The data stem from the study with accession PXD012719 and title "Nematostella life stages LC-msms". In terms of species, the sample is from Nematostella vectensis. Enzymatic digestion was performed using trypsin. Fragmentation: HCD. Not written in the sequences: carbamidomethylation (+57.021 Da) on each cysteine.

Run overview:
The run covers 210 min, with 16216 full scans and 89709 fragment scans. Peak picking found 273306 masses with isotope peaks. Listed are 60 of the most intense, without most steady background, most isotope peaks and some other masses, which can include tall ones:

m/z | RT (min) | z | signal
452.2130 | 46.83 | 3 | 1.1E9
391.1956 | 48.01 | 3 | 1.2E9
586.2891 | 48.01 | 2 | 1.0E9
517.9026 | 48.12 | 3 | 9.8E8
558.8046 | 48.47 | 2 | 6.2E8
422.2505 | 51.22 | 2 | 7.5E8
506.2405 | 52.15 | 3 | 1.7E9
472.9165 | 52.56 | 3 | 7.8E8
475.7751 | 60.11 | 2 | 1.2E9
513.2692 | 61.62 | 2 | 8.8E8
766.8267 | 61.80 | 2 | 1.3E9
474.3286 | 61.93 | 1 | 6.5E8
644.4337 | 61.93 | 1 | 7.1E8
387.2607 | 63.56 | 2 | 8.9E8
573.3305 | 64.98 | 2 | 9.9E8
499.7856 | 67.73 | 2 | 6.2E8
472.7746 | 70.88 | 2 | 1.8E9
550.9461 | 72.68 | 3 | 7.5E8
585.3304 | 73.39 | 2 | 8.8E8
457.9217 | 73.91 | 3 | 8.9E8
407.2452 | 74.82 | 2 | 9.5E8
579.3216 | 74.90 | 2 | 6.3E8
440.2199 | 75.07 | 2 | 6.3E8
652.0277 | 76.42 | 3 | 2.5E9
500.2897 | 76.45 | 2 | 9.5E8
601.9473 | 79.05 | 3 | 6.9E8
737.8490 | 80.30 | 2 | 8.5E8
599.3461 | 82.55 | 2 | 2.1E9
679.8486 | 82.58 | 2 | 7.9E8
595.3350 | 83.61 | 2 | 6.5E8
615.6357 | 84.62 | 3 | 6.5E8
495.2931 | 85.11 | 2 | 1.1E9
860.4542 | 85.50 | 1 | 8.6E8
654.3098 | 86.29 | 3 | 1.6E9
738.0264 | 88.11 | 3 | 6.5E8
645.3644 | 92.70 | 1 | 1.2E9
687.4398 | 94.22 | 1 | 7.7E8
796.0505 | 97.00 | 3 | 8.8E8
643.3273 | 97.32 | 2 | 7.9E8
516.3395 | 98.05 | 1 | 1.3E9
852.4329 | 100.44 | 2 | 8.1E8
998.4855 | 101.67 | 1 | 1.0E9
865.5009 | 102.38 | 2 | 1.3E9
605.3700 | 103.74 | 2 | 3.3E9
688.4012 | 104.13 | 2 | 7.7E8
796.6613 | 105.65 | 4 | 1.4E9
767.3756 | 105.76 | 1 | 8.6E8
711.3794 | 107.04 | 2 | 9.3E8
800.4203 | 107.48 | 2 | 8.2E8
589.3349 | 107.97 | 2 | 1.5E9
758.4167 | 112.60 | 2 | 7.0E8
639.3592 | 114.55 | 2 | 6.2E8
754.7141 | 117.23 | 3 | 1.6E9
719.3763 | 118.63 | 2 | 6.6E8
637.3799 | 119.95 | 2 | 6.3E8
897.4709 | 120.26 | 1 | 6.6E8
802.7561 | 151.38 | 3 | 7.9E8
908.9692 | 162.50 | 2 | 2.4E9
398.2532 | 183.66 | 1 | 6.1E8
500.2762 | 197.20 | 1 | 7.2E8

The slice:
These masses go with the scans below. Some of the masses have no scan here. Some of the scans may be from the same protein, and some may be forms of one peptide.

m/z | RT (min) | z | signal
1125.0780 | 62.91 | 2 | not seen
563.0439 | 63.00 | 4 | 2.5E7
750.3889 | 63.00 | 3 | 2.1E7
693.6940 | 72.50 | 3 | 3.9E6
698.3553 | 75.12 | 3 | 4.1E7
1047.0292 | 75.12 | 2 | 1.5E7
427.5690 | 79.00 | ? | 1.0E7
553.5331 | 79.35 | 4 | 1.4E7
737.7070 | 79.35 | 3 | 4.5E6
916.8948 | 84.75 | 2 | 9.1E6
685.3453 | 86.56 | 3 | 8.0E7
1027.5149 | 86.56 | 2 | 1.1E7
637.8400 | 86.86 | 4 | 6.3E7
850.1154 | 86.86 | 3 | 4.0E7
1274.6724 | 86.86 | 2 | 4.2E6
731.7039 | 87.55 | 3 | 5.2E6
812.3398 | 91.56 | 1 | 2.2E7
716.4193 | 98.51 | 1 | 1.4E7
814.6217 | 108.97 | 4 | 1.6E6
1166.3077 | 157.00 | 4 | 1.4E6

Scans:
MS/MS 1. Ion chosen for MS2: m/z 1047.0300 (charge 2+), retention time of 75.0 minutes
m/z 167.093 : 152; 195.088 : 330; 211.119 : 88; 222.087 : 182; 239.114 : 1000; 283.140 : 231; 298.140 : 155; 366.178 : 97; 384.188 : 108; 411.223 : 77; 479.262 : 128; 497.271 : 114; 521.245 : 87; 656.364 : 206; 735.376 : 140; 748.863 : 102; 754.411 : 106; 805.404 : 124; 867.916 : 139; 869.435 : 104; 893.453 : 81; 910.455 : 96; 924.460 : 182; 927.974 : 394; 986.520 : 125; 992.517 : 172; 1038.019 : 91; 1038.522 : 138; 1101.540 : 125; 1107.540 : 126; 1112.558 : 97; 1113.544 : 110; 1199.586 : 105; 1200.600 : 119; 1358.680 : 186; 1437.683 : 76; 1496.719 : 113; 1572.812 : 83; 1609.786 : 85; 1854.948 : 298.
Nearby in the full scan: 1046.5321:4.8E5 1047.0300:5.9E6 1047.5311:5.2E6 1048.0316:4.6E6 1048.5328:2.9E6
First choice: THPGQTISAVDKDSPAEIGGL, 90%
From: PDZ domain-containing protein (NEMVEDRAFT_v1g29735, A7S1S4)
Peak labels: 656.364 [y7+]; 986.520 [y10+ +KDS]; 1101.540 [y11+ +D]; 1200.600 [y12+ +V]; 1358.680 [y14+ +SA]; 1572.812 [y16+ +TI]; 1854.948 [y19+ +PGQ]; 927.974 [y19++]; 239.114 [b2+ +TH]; 521.245 [b5+ +PGQ]; 735.376 [b7+ +TI]; 893.453 [b9+ +SA]; 992.517 [b10+ +V]; 1107.540 [b11+ +D]; 1437.683 [b14+ +KDS]; 867.916 [b17++ +PAE]; 924.460 [b18++ +I]; 211.119 [a2+]; 1038.019 [prec-H2O++]; 1038.522 [prec-NH3++]; 283.140 [internal PGQ]; 298.140 [internal PAE]; 384.188 [internal PGQT]; 411.223 [internal PAEI]; 497.271 [internal PGQTI]

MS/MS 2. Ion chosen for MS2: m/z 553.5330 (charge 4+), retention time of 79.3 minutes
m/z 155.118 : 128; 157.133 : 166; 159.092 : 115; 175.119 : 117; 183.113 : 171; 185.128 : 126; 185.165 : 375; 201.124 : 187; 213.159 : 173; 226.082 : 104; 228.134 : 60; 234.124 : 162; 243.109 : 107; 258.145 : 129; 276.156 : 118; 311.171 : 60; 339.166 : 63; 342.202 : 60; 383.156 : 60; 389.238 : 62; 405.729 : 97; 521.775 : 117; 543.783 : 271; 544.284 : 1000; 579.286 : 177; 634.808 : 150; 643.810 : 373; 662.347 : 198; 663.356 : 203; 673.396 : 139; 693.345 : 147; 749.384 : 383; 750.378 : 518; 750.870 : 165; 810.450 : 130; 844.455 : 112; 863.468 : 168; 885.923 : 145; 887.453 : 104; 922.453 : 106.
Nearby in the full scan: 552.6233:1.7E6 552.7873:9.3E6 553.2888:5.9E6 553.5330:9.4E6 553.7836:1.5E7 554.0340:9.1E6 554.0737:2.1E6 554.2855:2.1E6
First choice: VIEVN(+0.98)GVNVEDMTHGDVVKR, 85%; alternatively VIEVNGVN(+0.98)VEDMTHGDVVKR, 10%
These differ only in where the modification sits.
From: PDZ domain-containing protein (NEMVEDRAFT_v1g29735, A7S1S4)
Peak labels, taking the likeliest candidate: 175.119 [y1+ +R]; 673.396 [y6+]; 810.450 [y7+ +H]; 405.729 [y7++]; 521.775 [y9++ +MT]; 579.286 [y10++ +D]; 643.810 [y11++ +E]; 693.345 [y12++ +V]; 885.923 [y16++]; 213.159 [b2+ +VI]; 342.202 [b3+ +E]; 634.808 [y11-H2O++]; 185.165 [a2+]

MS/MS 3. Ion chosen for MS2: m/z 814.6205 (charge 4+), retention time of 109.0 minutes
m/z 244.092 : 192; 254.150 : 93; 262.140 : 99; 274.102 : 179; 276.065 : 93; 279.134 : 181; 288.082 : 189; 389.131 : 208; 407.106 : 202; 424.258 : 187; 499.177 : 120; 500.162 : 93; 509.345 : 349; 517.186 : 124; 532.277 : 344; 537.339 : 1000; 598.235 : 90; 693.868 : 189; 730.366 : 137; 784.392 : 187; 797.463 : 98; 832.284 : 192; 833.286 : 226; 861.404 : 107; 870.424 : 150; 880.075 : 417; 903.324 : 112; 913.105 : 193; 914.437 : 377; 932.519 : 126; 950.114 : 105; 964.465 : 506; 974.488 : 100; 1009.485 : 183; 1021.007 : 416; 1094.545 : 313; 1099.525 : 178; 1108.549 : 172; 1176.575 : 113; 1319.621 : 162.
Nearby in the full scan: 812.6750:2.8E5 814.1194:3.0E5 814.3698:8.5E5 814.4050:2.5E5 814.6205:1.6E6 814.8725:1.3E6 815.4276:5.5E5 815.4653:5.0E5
First choice: TGDDQVGDDYFLTSGDKIRPFMEEGAFDK isolated at M+2, 90%
From: Phytanoyl-CoA dioxygenase (NEMVEDRAFT_v1g164778, A7S038)
Peak labels: 262.140 [y2+ +DK]; 784.392 [y13++]; 870.424 [y15++ +GD]; 964.465 [y17++ +TS]; 1021.007 [y18++ +L]; 1094.545 [y19++ +F]; 1319.621 [y23++]; 880.075 [y23+++]; 913.105 [y24+++ +V]; 274.102 [b3+ +TGD]; 389.131 [b4+ +D]; 517.186 [b5+ +Q]; 903.324 [b9+]; 861.404 [y15-H2O++]; 499.177 [b5-H2O+]; 500.162 [b5-NH3+]; 598.235 [b6-H2O+]; 244.092 [internal DQ]; 288.082 [internal GDD]

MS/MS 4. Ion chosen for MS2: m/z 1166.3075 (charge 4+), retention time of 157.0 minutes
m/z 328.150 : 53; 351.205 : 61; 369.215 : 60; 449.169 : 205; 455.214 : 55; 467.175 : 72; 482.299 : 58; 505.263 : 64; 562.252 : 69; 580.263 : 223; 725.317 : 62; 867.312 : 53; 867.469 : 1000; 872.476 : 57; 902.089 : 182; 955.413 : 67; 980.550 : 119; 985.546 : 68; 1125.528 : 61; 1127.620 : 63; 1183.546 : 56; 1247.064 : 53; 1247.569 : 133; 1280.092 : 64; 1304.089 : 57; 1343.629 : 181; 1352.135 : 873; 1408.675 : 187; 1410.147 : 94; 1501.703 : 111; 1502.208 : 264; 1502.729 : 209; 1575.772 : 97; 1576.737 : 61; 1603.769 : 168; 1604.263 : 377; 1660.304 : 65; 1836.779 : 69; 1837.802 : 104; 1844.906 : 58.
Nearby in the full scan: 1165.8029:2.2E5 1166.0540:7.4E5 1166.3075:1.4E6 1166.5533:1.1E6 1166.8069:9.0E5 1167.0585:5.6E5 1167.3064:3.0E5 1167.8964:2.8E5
First choice: DSTYLYTEPISAIGFWIPLEDCTTENGCLWFIPGSHKVDK isolated at M+2, 90%
From: Phytanoyl-CoA dioxygenase (NEMVEDRAFT_v1g164778, A7S038)
Peak labels: 867.469 [y8+]; 980.550 [y9+ +I]; 1127.620 [y10+ +F]; 1247.064 [y21++]; 1352.135 [y23++ +PL]; 1408.675 [y24++ +I]; 1501.703 [y25++ +W]; 1603.769 [y27++ +GF]; 1660.304 [y28++ +I]; 467.175 [b4+]; 580.263 [b5+ +L]; 1183.546 [b10+]; 1343.629 [y23-NH3++]; 449.169 [b4-H2O+]; 562.252 [b5-H2O+]; 725.317 [b6-H2O+]; 955.413 [b8-H2O+]; 328.150 [internal TEP]; 369.215 [internal PISA]; 455.214 [internal PLED]; 482.299 [internal PISAI]; 1247.569 [y21++ M+1]; 1502.208 [y25++ M+1]; 1604.263 [y27++ M+1]

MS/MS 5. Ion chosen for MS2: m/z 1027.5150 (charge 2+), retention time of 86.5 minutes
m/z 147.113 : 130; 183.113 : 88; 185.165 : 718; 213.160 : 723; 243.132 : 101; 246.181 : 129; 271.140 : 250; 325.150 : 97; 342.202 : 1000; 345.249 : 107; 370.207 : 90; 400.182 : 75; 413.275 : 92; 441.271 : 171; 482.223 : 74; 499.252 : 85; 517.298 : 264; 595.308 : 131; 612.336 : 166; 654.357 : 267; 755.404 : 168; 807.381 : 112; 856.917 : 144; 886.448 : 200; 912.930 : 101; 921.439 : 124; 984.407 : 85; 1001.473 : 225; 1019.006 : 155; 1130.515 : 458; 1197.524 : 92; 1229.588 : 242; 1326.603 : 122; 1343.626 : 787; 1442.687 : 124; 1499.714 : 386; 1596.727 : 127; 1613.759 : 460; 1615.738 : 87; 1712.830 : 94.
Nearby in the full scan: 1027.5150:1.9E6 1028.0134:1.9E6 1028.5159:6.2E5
Against scan 2, the neutral mass is about 157.09 Da lighter. The peaks in common include scan 2's b2+ and b3+. Moved by the same mass, divided by the ion's charge: scan 2's y16++ to 807.381 (y15++ here).
First choice: VIEVNGVNVEDMTHGDVVK, 99%
From: PDZ domain-containing protein (NEMVEDRAFT_v1g29735, A7S1S4)
Peak labels: 147.113 [y1+ +K]; 246.181 [y2+ +V]; 345.249 [y3+ +V]; 517.298 [y5+ +GD]; 654.357 [y6+ +H]; 755.404 [y7+ +T]; 886.448 [y8+ +M]; 1001.473 [y9+ +D]; 1130.515 [y10+ +E]; 1229.588 [y11+ +V]; 1343.626 [y12+ +N]; 1442.687 [y13+ +V]; 1499.714 [y14+ +G]; 1613.759 [y15+ +N]; 807.381 [y15++]; 1712.830 [y16+ +V]; 856.917 [y16++]; 921.439 [y17++ +E]; 213.160 [b2+ +VI]; 342.202 [b3+ +E]; 441.271 [b4+ +V]; 612.336 [b6+ +NG]; 1326.603 [y12-NH3+]; 1596.727 [y15-NH3+]; 912.930 [y17-NH3++]; 595.308 [b6-NH3+]; 185.165 [a2+]; 413.275 [a4+]; 1019.006 [prec-NH3++]; 243.132 [internal IE]; 271.140 [internal VNG]; 370.207 [internal VNGV]; 400.182 [internal EVNG]

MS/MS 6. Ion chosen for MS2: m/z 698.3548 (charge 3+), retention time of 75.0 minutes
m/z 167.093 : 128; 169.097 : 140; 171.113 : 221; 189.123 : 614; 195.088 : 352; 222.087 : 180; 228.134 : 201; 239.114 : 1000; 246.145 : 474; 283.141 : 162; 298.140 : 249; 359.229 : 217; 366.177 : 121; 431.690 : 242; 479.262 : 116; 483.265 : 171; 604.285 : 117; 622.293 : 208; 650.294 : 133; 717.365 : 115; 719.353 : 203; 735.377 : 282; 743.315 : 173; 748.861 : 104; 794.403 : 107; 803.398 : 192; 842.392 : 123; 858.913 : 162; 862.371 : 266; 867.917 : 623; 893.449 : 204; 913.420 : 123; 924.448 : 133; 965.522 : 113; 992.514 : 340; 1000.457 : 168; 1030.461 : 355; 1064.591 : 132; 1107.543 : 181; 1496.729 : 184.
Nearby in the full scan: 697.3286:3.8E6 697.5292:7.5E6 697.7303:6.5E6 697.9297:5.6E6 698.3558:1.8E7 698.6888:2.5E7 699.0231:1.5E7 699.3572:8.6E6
Same neutral mass as scan 1, at another charge and at about the same time. Recurring here: that scan's b2+, b7+, b9+, b10+, b11+ and b17++.
First choice: THPGQTISAVDKDSPAEIGGL, 99%
From: PDZ domain-containing protein (NEMVEDRAFT_v1g29735, A7S1S4)
Peak labels: 189.123 [y2+ +GL]; 246.145 [y3+ +G]; 359.229 [y4+ +I]; 239.114 [b2+ +TH]; 622.293 [b6+]; 735.377 [b7+ +I]; 893.449 [b9+ +SA]; 992.514 [b10+ +V]; 1107.543 [b11+ +D]; 719.353 [b14++ +KDS]; 803.398 [b16++ +PA]; 867.917 [b17++ +E]; 171.113 [y2-H2O+]; 228.134 [y3-H2O+]; 604.285 [b6-H2O+]; 717.365 [b7-H2O+]; 858.913 [b17-H2O++]; 169.097 [internal PA]; 283.141 [internal PGQ]; 298.140 [internal PAE]

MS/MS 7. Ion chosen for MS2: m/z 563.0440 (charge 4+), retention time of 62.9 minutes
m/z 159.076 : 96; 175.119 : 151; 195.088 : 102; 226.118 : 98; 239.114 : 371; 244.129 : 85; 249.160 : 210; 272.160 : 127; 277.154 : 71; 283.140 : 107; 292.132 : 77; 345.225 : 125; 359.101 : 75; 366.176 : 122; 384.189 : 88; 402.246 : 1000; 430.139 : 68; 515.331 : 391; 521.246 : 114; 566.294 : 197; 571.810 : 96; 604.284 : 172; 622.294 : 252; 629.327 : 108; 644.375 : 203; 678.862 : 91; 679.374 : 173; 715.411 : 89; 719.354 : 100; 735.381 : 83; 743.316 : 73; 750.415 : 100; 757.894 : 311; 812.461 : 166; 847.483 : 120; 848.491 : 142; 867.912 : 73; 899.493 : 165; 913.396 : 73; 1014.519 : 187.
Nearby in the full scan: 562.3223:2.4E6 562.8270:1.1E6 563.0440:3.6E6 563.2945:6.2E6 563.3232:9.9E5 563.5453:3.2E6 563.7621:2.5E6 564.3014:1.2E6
Relative to scan 1, this peptide measures about 156.10 Da heavier. Recurring here: that scan's b2+, b5+, b7+ and b17++. Shifted by that mass: that scan's y7+ to 812.461 (y8+ here).
First choice: THPGQTISAVDKDSPAEIGGLR, 99%
From: PDZ domain-containing protein (NEMVEDRAFT_v1g29735, A7S1S4)
Peak labels: 175.119 [y1+ +R]; 345.225 [y3+ +GL]; 402.246 [y4+ +G]; 515.331 [y5+ +I]; 644.375 [y6+ +E]; 715.411 [y7+ +A]; 812.461 [y8+ +P]; 899.493 [y9+ +S]; 1014.519 [y10+ +D]; 571.810 [y11++ +K]; 629.327 [y12++ +D]; 678.862 [y13++ +V]; 757.894 [y15++ +SA]; 239.114 [b2+ +TH]; 521.246 [b5+ +PGQ]; 622.294 [b6+ +T]; 735.381 [b7+ +I]; 719.354 [b14++]; 867.912 [b17++ +PAE]; 604.284 [b6-H2O+]; 159.076 [internal SA]; 244.129 [internal DK]; 272.160 [internal ISA]; 283.140 [internal PGQ]; 384.189 [internal PGQT]

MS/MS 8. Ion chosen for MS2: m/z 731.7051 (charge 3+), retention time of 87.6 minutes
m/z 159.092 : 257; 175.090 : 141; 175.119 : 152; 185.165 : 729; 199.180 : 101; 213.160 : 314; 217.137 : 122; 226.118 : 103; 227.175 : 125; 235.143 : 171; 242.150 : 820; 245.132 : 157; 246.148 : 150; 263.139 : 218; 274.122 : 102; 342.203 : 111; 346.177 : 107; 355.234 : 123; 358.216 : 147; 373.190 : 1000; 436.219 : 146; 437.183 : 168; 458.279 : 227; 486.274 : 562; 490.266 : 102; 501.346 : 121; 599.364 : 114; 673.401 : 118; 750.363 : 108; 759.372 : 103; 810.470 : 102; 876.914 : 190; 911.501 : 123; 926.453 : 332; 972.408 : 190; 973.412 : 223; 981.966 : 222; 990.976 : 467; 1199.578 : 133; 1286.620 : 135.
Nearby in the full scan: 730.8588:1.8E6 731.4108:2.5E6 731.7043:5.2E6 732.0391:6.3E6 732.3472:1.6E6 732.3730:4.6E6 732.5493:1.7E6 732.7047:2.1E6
Against scan 2, the neutral mass is about 18.01 Da lighter. The peaks in common include that scan's b2+, b3+, y1+ and y6+. Shifted by that mass, divided by the ion's charge: that scan's y16++ to 876.914.
First choice: VIEVN(-17.03)GVNVEDMTHGDVVKR, 65%; alternatively VIEVNGVN(-17.03)VEDMTHGDVVKR, 5%; alternatively none of these, 30%
These differ only in where the modification sits.
From: PDZ domain-containing protein (NEMVEDRAFT_v1g29735, A7S1S4), if the peptide is right
Peak labels, taking the likeliest candidate: 175.119 [y1+ +R]; 501.346 [y4+ +VVK]; 673.401 [y6+ +GD]; 810.470 [y7+ +H]; 911.501 [y8+ +T]; 1286.620 [y11+ +EDM]; 750.363 [y13++ +NV]; 876.914 [y16++ +N(-17.03)GV]; 926.453 [y17++ +V]; 990.976 [y18++ +E]; 213.160 [b2+ +VI]; 342.203 [b3+ +E]; 981.966 [y18-H2O++]; 185.165 [a2+]

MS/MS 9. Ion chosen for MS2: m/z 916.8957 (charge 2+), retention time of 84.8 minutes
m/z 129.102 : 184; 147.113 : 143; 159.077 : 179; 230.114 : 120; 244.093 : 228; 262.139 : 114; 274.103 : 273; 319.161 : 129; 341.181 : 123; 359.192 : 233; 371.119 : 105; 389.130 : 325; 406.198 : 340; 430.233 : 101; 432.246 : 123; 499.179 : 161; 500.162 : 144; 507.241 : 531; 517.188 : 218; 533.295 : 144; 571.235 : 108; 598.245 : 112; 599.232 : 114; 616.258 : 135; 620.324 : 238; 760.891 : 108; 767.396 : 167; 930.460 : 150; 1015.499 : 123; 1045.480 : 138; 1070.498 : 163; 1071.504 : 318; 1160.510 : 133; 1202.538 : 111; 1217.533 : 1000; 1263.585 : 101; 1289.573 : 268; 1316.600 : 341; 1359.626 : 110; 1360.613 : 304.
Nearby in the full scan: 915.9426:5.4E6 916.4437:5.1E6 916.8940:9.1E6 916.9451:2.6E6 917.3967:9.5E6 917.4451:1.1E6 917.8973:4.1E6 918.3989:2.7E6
First choice: TGDDQVGDDYFLTSGDK, 99%
From: Phytanoyl-CoA dioxygenase (NEMVEDRAFT_v1g164778, A7S038)
Peak labels: 147.113 [y1+ +K]; 262.139 [y2+ +D]; 319.161 [y3+ +G]; 507.241 [y5+ +TS]; 620.324 [y6+ +L]; 767.396 [y7+ +F]; 930.460 [y8+ +Y]; 1045.480 [y9+ +D]; 1160.510 [y10+ +D]; 1217.533 [y11+ +G]; 1316.600 [y12+ +V]; 159.077 [b2+ +TG]; 274.103 [b3+ +D]; 389.130 [b4+ +D]; 517.188 [b5+ +Q]; 616.258 [b6+ +V]; 129.102 [y1-H2O+]; 371.119 [b4-H2O+]; 499.179 [b5-H2O+]; 500.162 [b5-NH3+]; 598.245 [b6-H2O+]; 599.232 [b6-NH3+]; 244.093 [internal DQ]; 359.192 [internal LTSG]

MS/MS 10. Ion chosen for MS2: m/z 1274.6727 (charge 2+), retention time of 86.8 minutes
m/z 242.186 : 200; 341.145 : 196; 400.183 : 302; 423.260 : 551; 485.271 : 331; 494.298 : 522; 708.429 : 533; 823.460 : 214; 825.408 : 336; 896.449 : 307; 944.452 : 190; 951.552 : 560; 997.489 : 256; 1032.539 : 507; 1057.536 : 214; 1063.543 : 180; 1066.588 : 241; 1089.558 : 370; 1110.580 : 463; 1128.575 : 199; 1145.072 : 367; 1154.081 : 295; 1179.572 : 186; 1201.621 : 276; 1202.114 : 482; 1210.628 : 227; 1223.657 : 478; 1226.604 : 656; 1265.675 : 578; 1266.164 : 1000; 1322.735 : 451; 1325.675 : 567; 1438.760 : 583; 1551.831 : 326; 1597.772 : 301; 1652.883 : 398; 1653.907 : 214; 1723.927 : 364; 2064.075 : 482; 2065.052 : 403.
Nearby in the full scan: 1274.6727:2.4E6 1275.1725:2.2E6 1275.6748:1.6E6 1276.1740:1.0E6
First choice: IKENPNEATLLVCDKDTLAYLK, 99%
From: PDZ domain-containing protein (NEMVEDRAFT_v1g29735, A7S1S4)
Peak labels: 423.260 [y3+ +YLK]; 494.298 [y4+ +A]; 708.429 [y6+ +TL]; 823.460 [y7+ +D]; 951.552 [y8+ +K]; 1066.588 [y9+ +D]; 1226.604 [y10+ +C]; 1325.675 [y11+ +V]; 1438.760 [y12+ +L]; 1551.831 [y13+ +L]; 1652.883 [y14+ +T]; 1723.927 [y15+ +A]; 2064.075 [y18+ +PNE]; 1032.539 [y18++]; 1089.558 [y19++ +N]; 1154.081 [y20++ +E]; 242.186 [b2+ +IK]; 485.271 [b4+ +EN]; 825.408 [b7+ +PNE]; 896.449 [b8+ +A]; 997.489 [b9+ +T]; 1110.580 [b10+ +L]; 1223.657 [b11+ +L]; 1322.735 [b12+ +V]; 1597.772 [b14+ +CD]; 1063.543 [b19++]; 1145.072 [b20++ +Y]; 1201.621 [b21++ +L]; 1265.675 [prec-H2O++]; 1266.164 [prec-NH3++]; 341.145 [internal ENP]; 1202.114 [b21++ M+1]

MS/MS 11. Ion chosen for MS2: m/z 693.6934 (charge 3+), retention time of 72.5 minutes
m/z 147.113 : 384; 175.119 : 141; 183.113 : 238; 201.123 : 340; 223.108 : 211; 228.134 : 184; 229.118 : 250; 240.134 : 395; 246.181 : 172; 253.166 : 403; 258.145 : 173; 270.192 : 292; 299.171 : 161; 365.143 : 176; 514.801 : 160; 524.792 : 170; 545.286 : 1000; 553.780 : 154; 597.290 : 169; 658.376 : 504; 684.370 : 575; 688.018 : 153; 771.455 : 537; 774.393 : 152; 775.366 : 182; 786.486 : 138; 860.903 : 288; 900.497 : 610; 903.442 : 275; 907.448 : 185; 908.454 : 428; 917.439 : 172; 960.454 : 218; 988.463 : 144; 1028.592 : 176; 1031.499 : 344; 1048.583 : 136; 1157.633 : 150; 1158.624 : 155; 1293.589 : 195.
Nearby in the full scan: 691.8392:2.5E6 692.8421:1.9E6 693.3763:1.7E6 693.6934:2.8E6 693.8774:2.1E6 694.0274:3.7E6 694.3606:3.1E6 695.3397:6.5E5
First choice: IRPFMEEGAFDKQGNLVK, 99%
From: Phytanoyl-CoA dioxygenase (NEMVEDRAFT_v1g164778, A7S038)
Peak labels: 147.113 [y1+ +K]; 246.181 [y2+ +V]; 658.376 [y6+]; 786.486 [y7+ +K]; 1048.583 [y9+ +FD]; 524.792 [y9++]; 270.192 [b2+ +IR]; 774.393 [b6+]; 903.442 [b7+ +E]; 960.454 [b8+ +G]; 1031.499 [b9+ +A]; 1293.589 [b11+ +FD]; 775.366 [b13++ +KQ]; 860.903 [b15++ +GN]; 917.439 [b16++ +L]; 1158.624 [y11-H2O+]; 253.166 [b2-NH3+]; 175.119 [b3-H2O++]; 908.454 [b16-H2O++]; 688.018 [prec-NH3+++]; 228.134 [internal NL]

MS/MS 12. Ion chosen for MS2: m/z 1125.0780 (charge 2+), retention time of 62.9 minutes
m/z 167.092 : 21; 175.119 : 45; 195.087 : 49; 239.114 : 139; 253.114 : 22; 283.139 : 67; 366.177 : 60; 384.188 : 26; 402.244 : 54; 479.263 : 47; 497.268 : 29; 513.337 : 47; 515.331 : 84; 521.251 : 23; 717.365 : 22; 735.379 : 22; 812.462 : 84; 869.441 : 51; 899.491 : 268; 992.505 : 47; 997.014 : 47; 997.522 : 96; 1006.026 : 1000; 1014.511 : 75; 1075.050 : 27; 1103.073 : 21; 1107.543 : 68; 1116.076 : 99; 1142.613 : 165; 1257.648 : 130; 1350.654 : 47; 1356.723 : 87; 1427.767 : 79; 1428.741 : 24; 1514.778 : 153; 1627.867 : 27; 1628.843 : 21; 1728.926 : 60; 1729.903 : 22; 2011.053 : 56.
The same neutral mass as scan 7, at another charge and at about the same time. Recurring here: that scan's b5+, b7+, y1+, y4+, y5+, y8+, y9+ and y10+.
First choice: THPGQTISAVDKDSPAEIGGLR, 99%
From: PDZ domain-containing protein (NEMVEDRAFT_v1g29735, A7S1S4)
Peak labels: 175.119 [y1+ +R]; 402.244 [y4+ +GGL]; 515.331 [y5+ +I]; 812.462 [y8+ +PAE]; 899.491 [y9+ +S]; 1014.511 [y10+ +D]; 1142.613 [y11+ +K]; 1257.648 [y12+ +D]; 1356.723 [y13+ +V]; 1427.767 [y14+ +A]; 1514.778 [y15+ +S]; 1627.867 [y16+ +I]; 1728.926 [y17+ +T]; 2011.053 [y20+ +PGQ]; 1006.026 [y20++]; 239.114 [b2+ +TH]; 521.251 [b5+ +PGQ]; 735.379 [b7+ +TI]; 992.505 [b10+ +SAV]; 1107.543 [b11+ +D]; 1350.654 [b13+ +KD]; 997.014 [y20-H2O++]; 997.522 [y20-NH3++]; 717.365 [b7-H2O+]; 1116.076 [prec-H2O++]; 283.139 [internal PGQ]; 384.188 [internal PGQT]; 497.268 [internal PGQTI]

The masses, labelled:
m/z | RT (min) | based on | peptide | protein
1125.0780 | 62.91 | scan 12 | THPGQTISAVDKDSPAEIGGLR | PDZ domain-containing protein (A7S1S4)
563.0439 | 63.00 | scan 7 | THPGQTISAVDKDSPAEIGGLR | PDZ domain-containing protein (A7S1S4)
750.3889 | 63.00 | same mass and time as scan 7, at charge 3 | THPGQTISAVDKDSPAEIGGLR | PDZ domain-containing protein (A7S1S4)
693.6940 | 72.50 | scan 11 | IRPFMEEGAFDKQGNLVK | Phytanoyl-CoA dioxygenase (A7S038)
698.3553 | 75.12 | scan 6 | THPGQTISAVDKDSPAEIGGL | PDZ domain-containing protein (A7S1S4)
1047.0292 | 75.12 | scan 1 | THPGQTISAVDKDSPAEIGGL | PDZ domain-containing protein (A7S1S4)
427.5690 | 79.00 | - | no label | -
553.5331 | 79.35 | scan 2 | VIEVN(+0.98)GVNVEDMTHGDVVKR (site uncertain) | PDZ domain-containing protein (A7S1S4)
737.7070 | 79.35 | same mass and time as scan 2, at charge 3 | VIEVN(+0.98)GVNVEDMTHGDVVKR (site uncertain) | PDZ domain-containing protein (A7S1S4)
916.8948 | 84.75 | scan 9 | TGDDQVGDDYFLTSGDK | Phytanoyl-CoA dioxygenase (A7S038)
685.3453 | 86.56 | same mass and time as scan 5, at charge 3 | VIEVNGVNVEDMTHGDVVK | PDZ domain-containing protein (A7S1S4)
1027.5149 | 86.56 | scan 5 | VIEVNGVNVEDMTHGDVVK | PDZ domain-containing protein (A7S1S4)
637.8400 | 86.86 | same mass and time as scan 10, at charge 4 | IKENPNEATLLVCDKDTLAYLK | PDZ domain-containing protein (A7S1S4)
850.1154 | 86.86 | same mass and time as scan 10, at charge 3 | IKENPNEATLLVCDKDTLAYLK | PDZ domain-containing protein (A7S1S4)
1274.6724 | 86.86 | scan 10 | IKENPNEATLLVCDKDTLAYLK | PDZ domain-containing protein (A7S1S4)
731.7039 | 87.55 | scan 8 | VIEVN(-17.03)GVNVEDMTHGDVVKR (uncertain) | PDZ domain-containing protein (A7S1S4), if the peptide is right
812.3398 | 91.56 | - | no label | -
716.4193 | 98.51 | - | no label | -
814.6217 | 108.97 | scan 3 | TGDDQVGDDYFLTSGDKIRPFMEEGAFDK isolated at M+2 | Phytanoyl-CoA dioxygenase (A7S038)
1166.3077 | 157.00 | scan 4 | DSTYLYTEPISAIGFWIPLEDCTTENGCLWFIPGSHKVDK isolated at M+2 | Phytanoyl-CoA dioxygenase (A7S038)

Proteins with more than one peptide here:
- Scans 1, 2, 5, 6, 7, 10 and 12: 5 peptides of PDZ domain-containing protein (NEMVEDRAFT_v1g29735, A7S1S4). These scans cover residues 17-38 and 43-84 of its 85 residues. Scan 8 may belong here too.
- Scans 3, 4, 9 and 11: 4 peptides of Phytanoyl-CoA dioxygenase (NEMVEDRAFT_v1g164778, A7S038). These scans cover residues 55-89 and 154-193 of its 275 residues.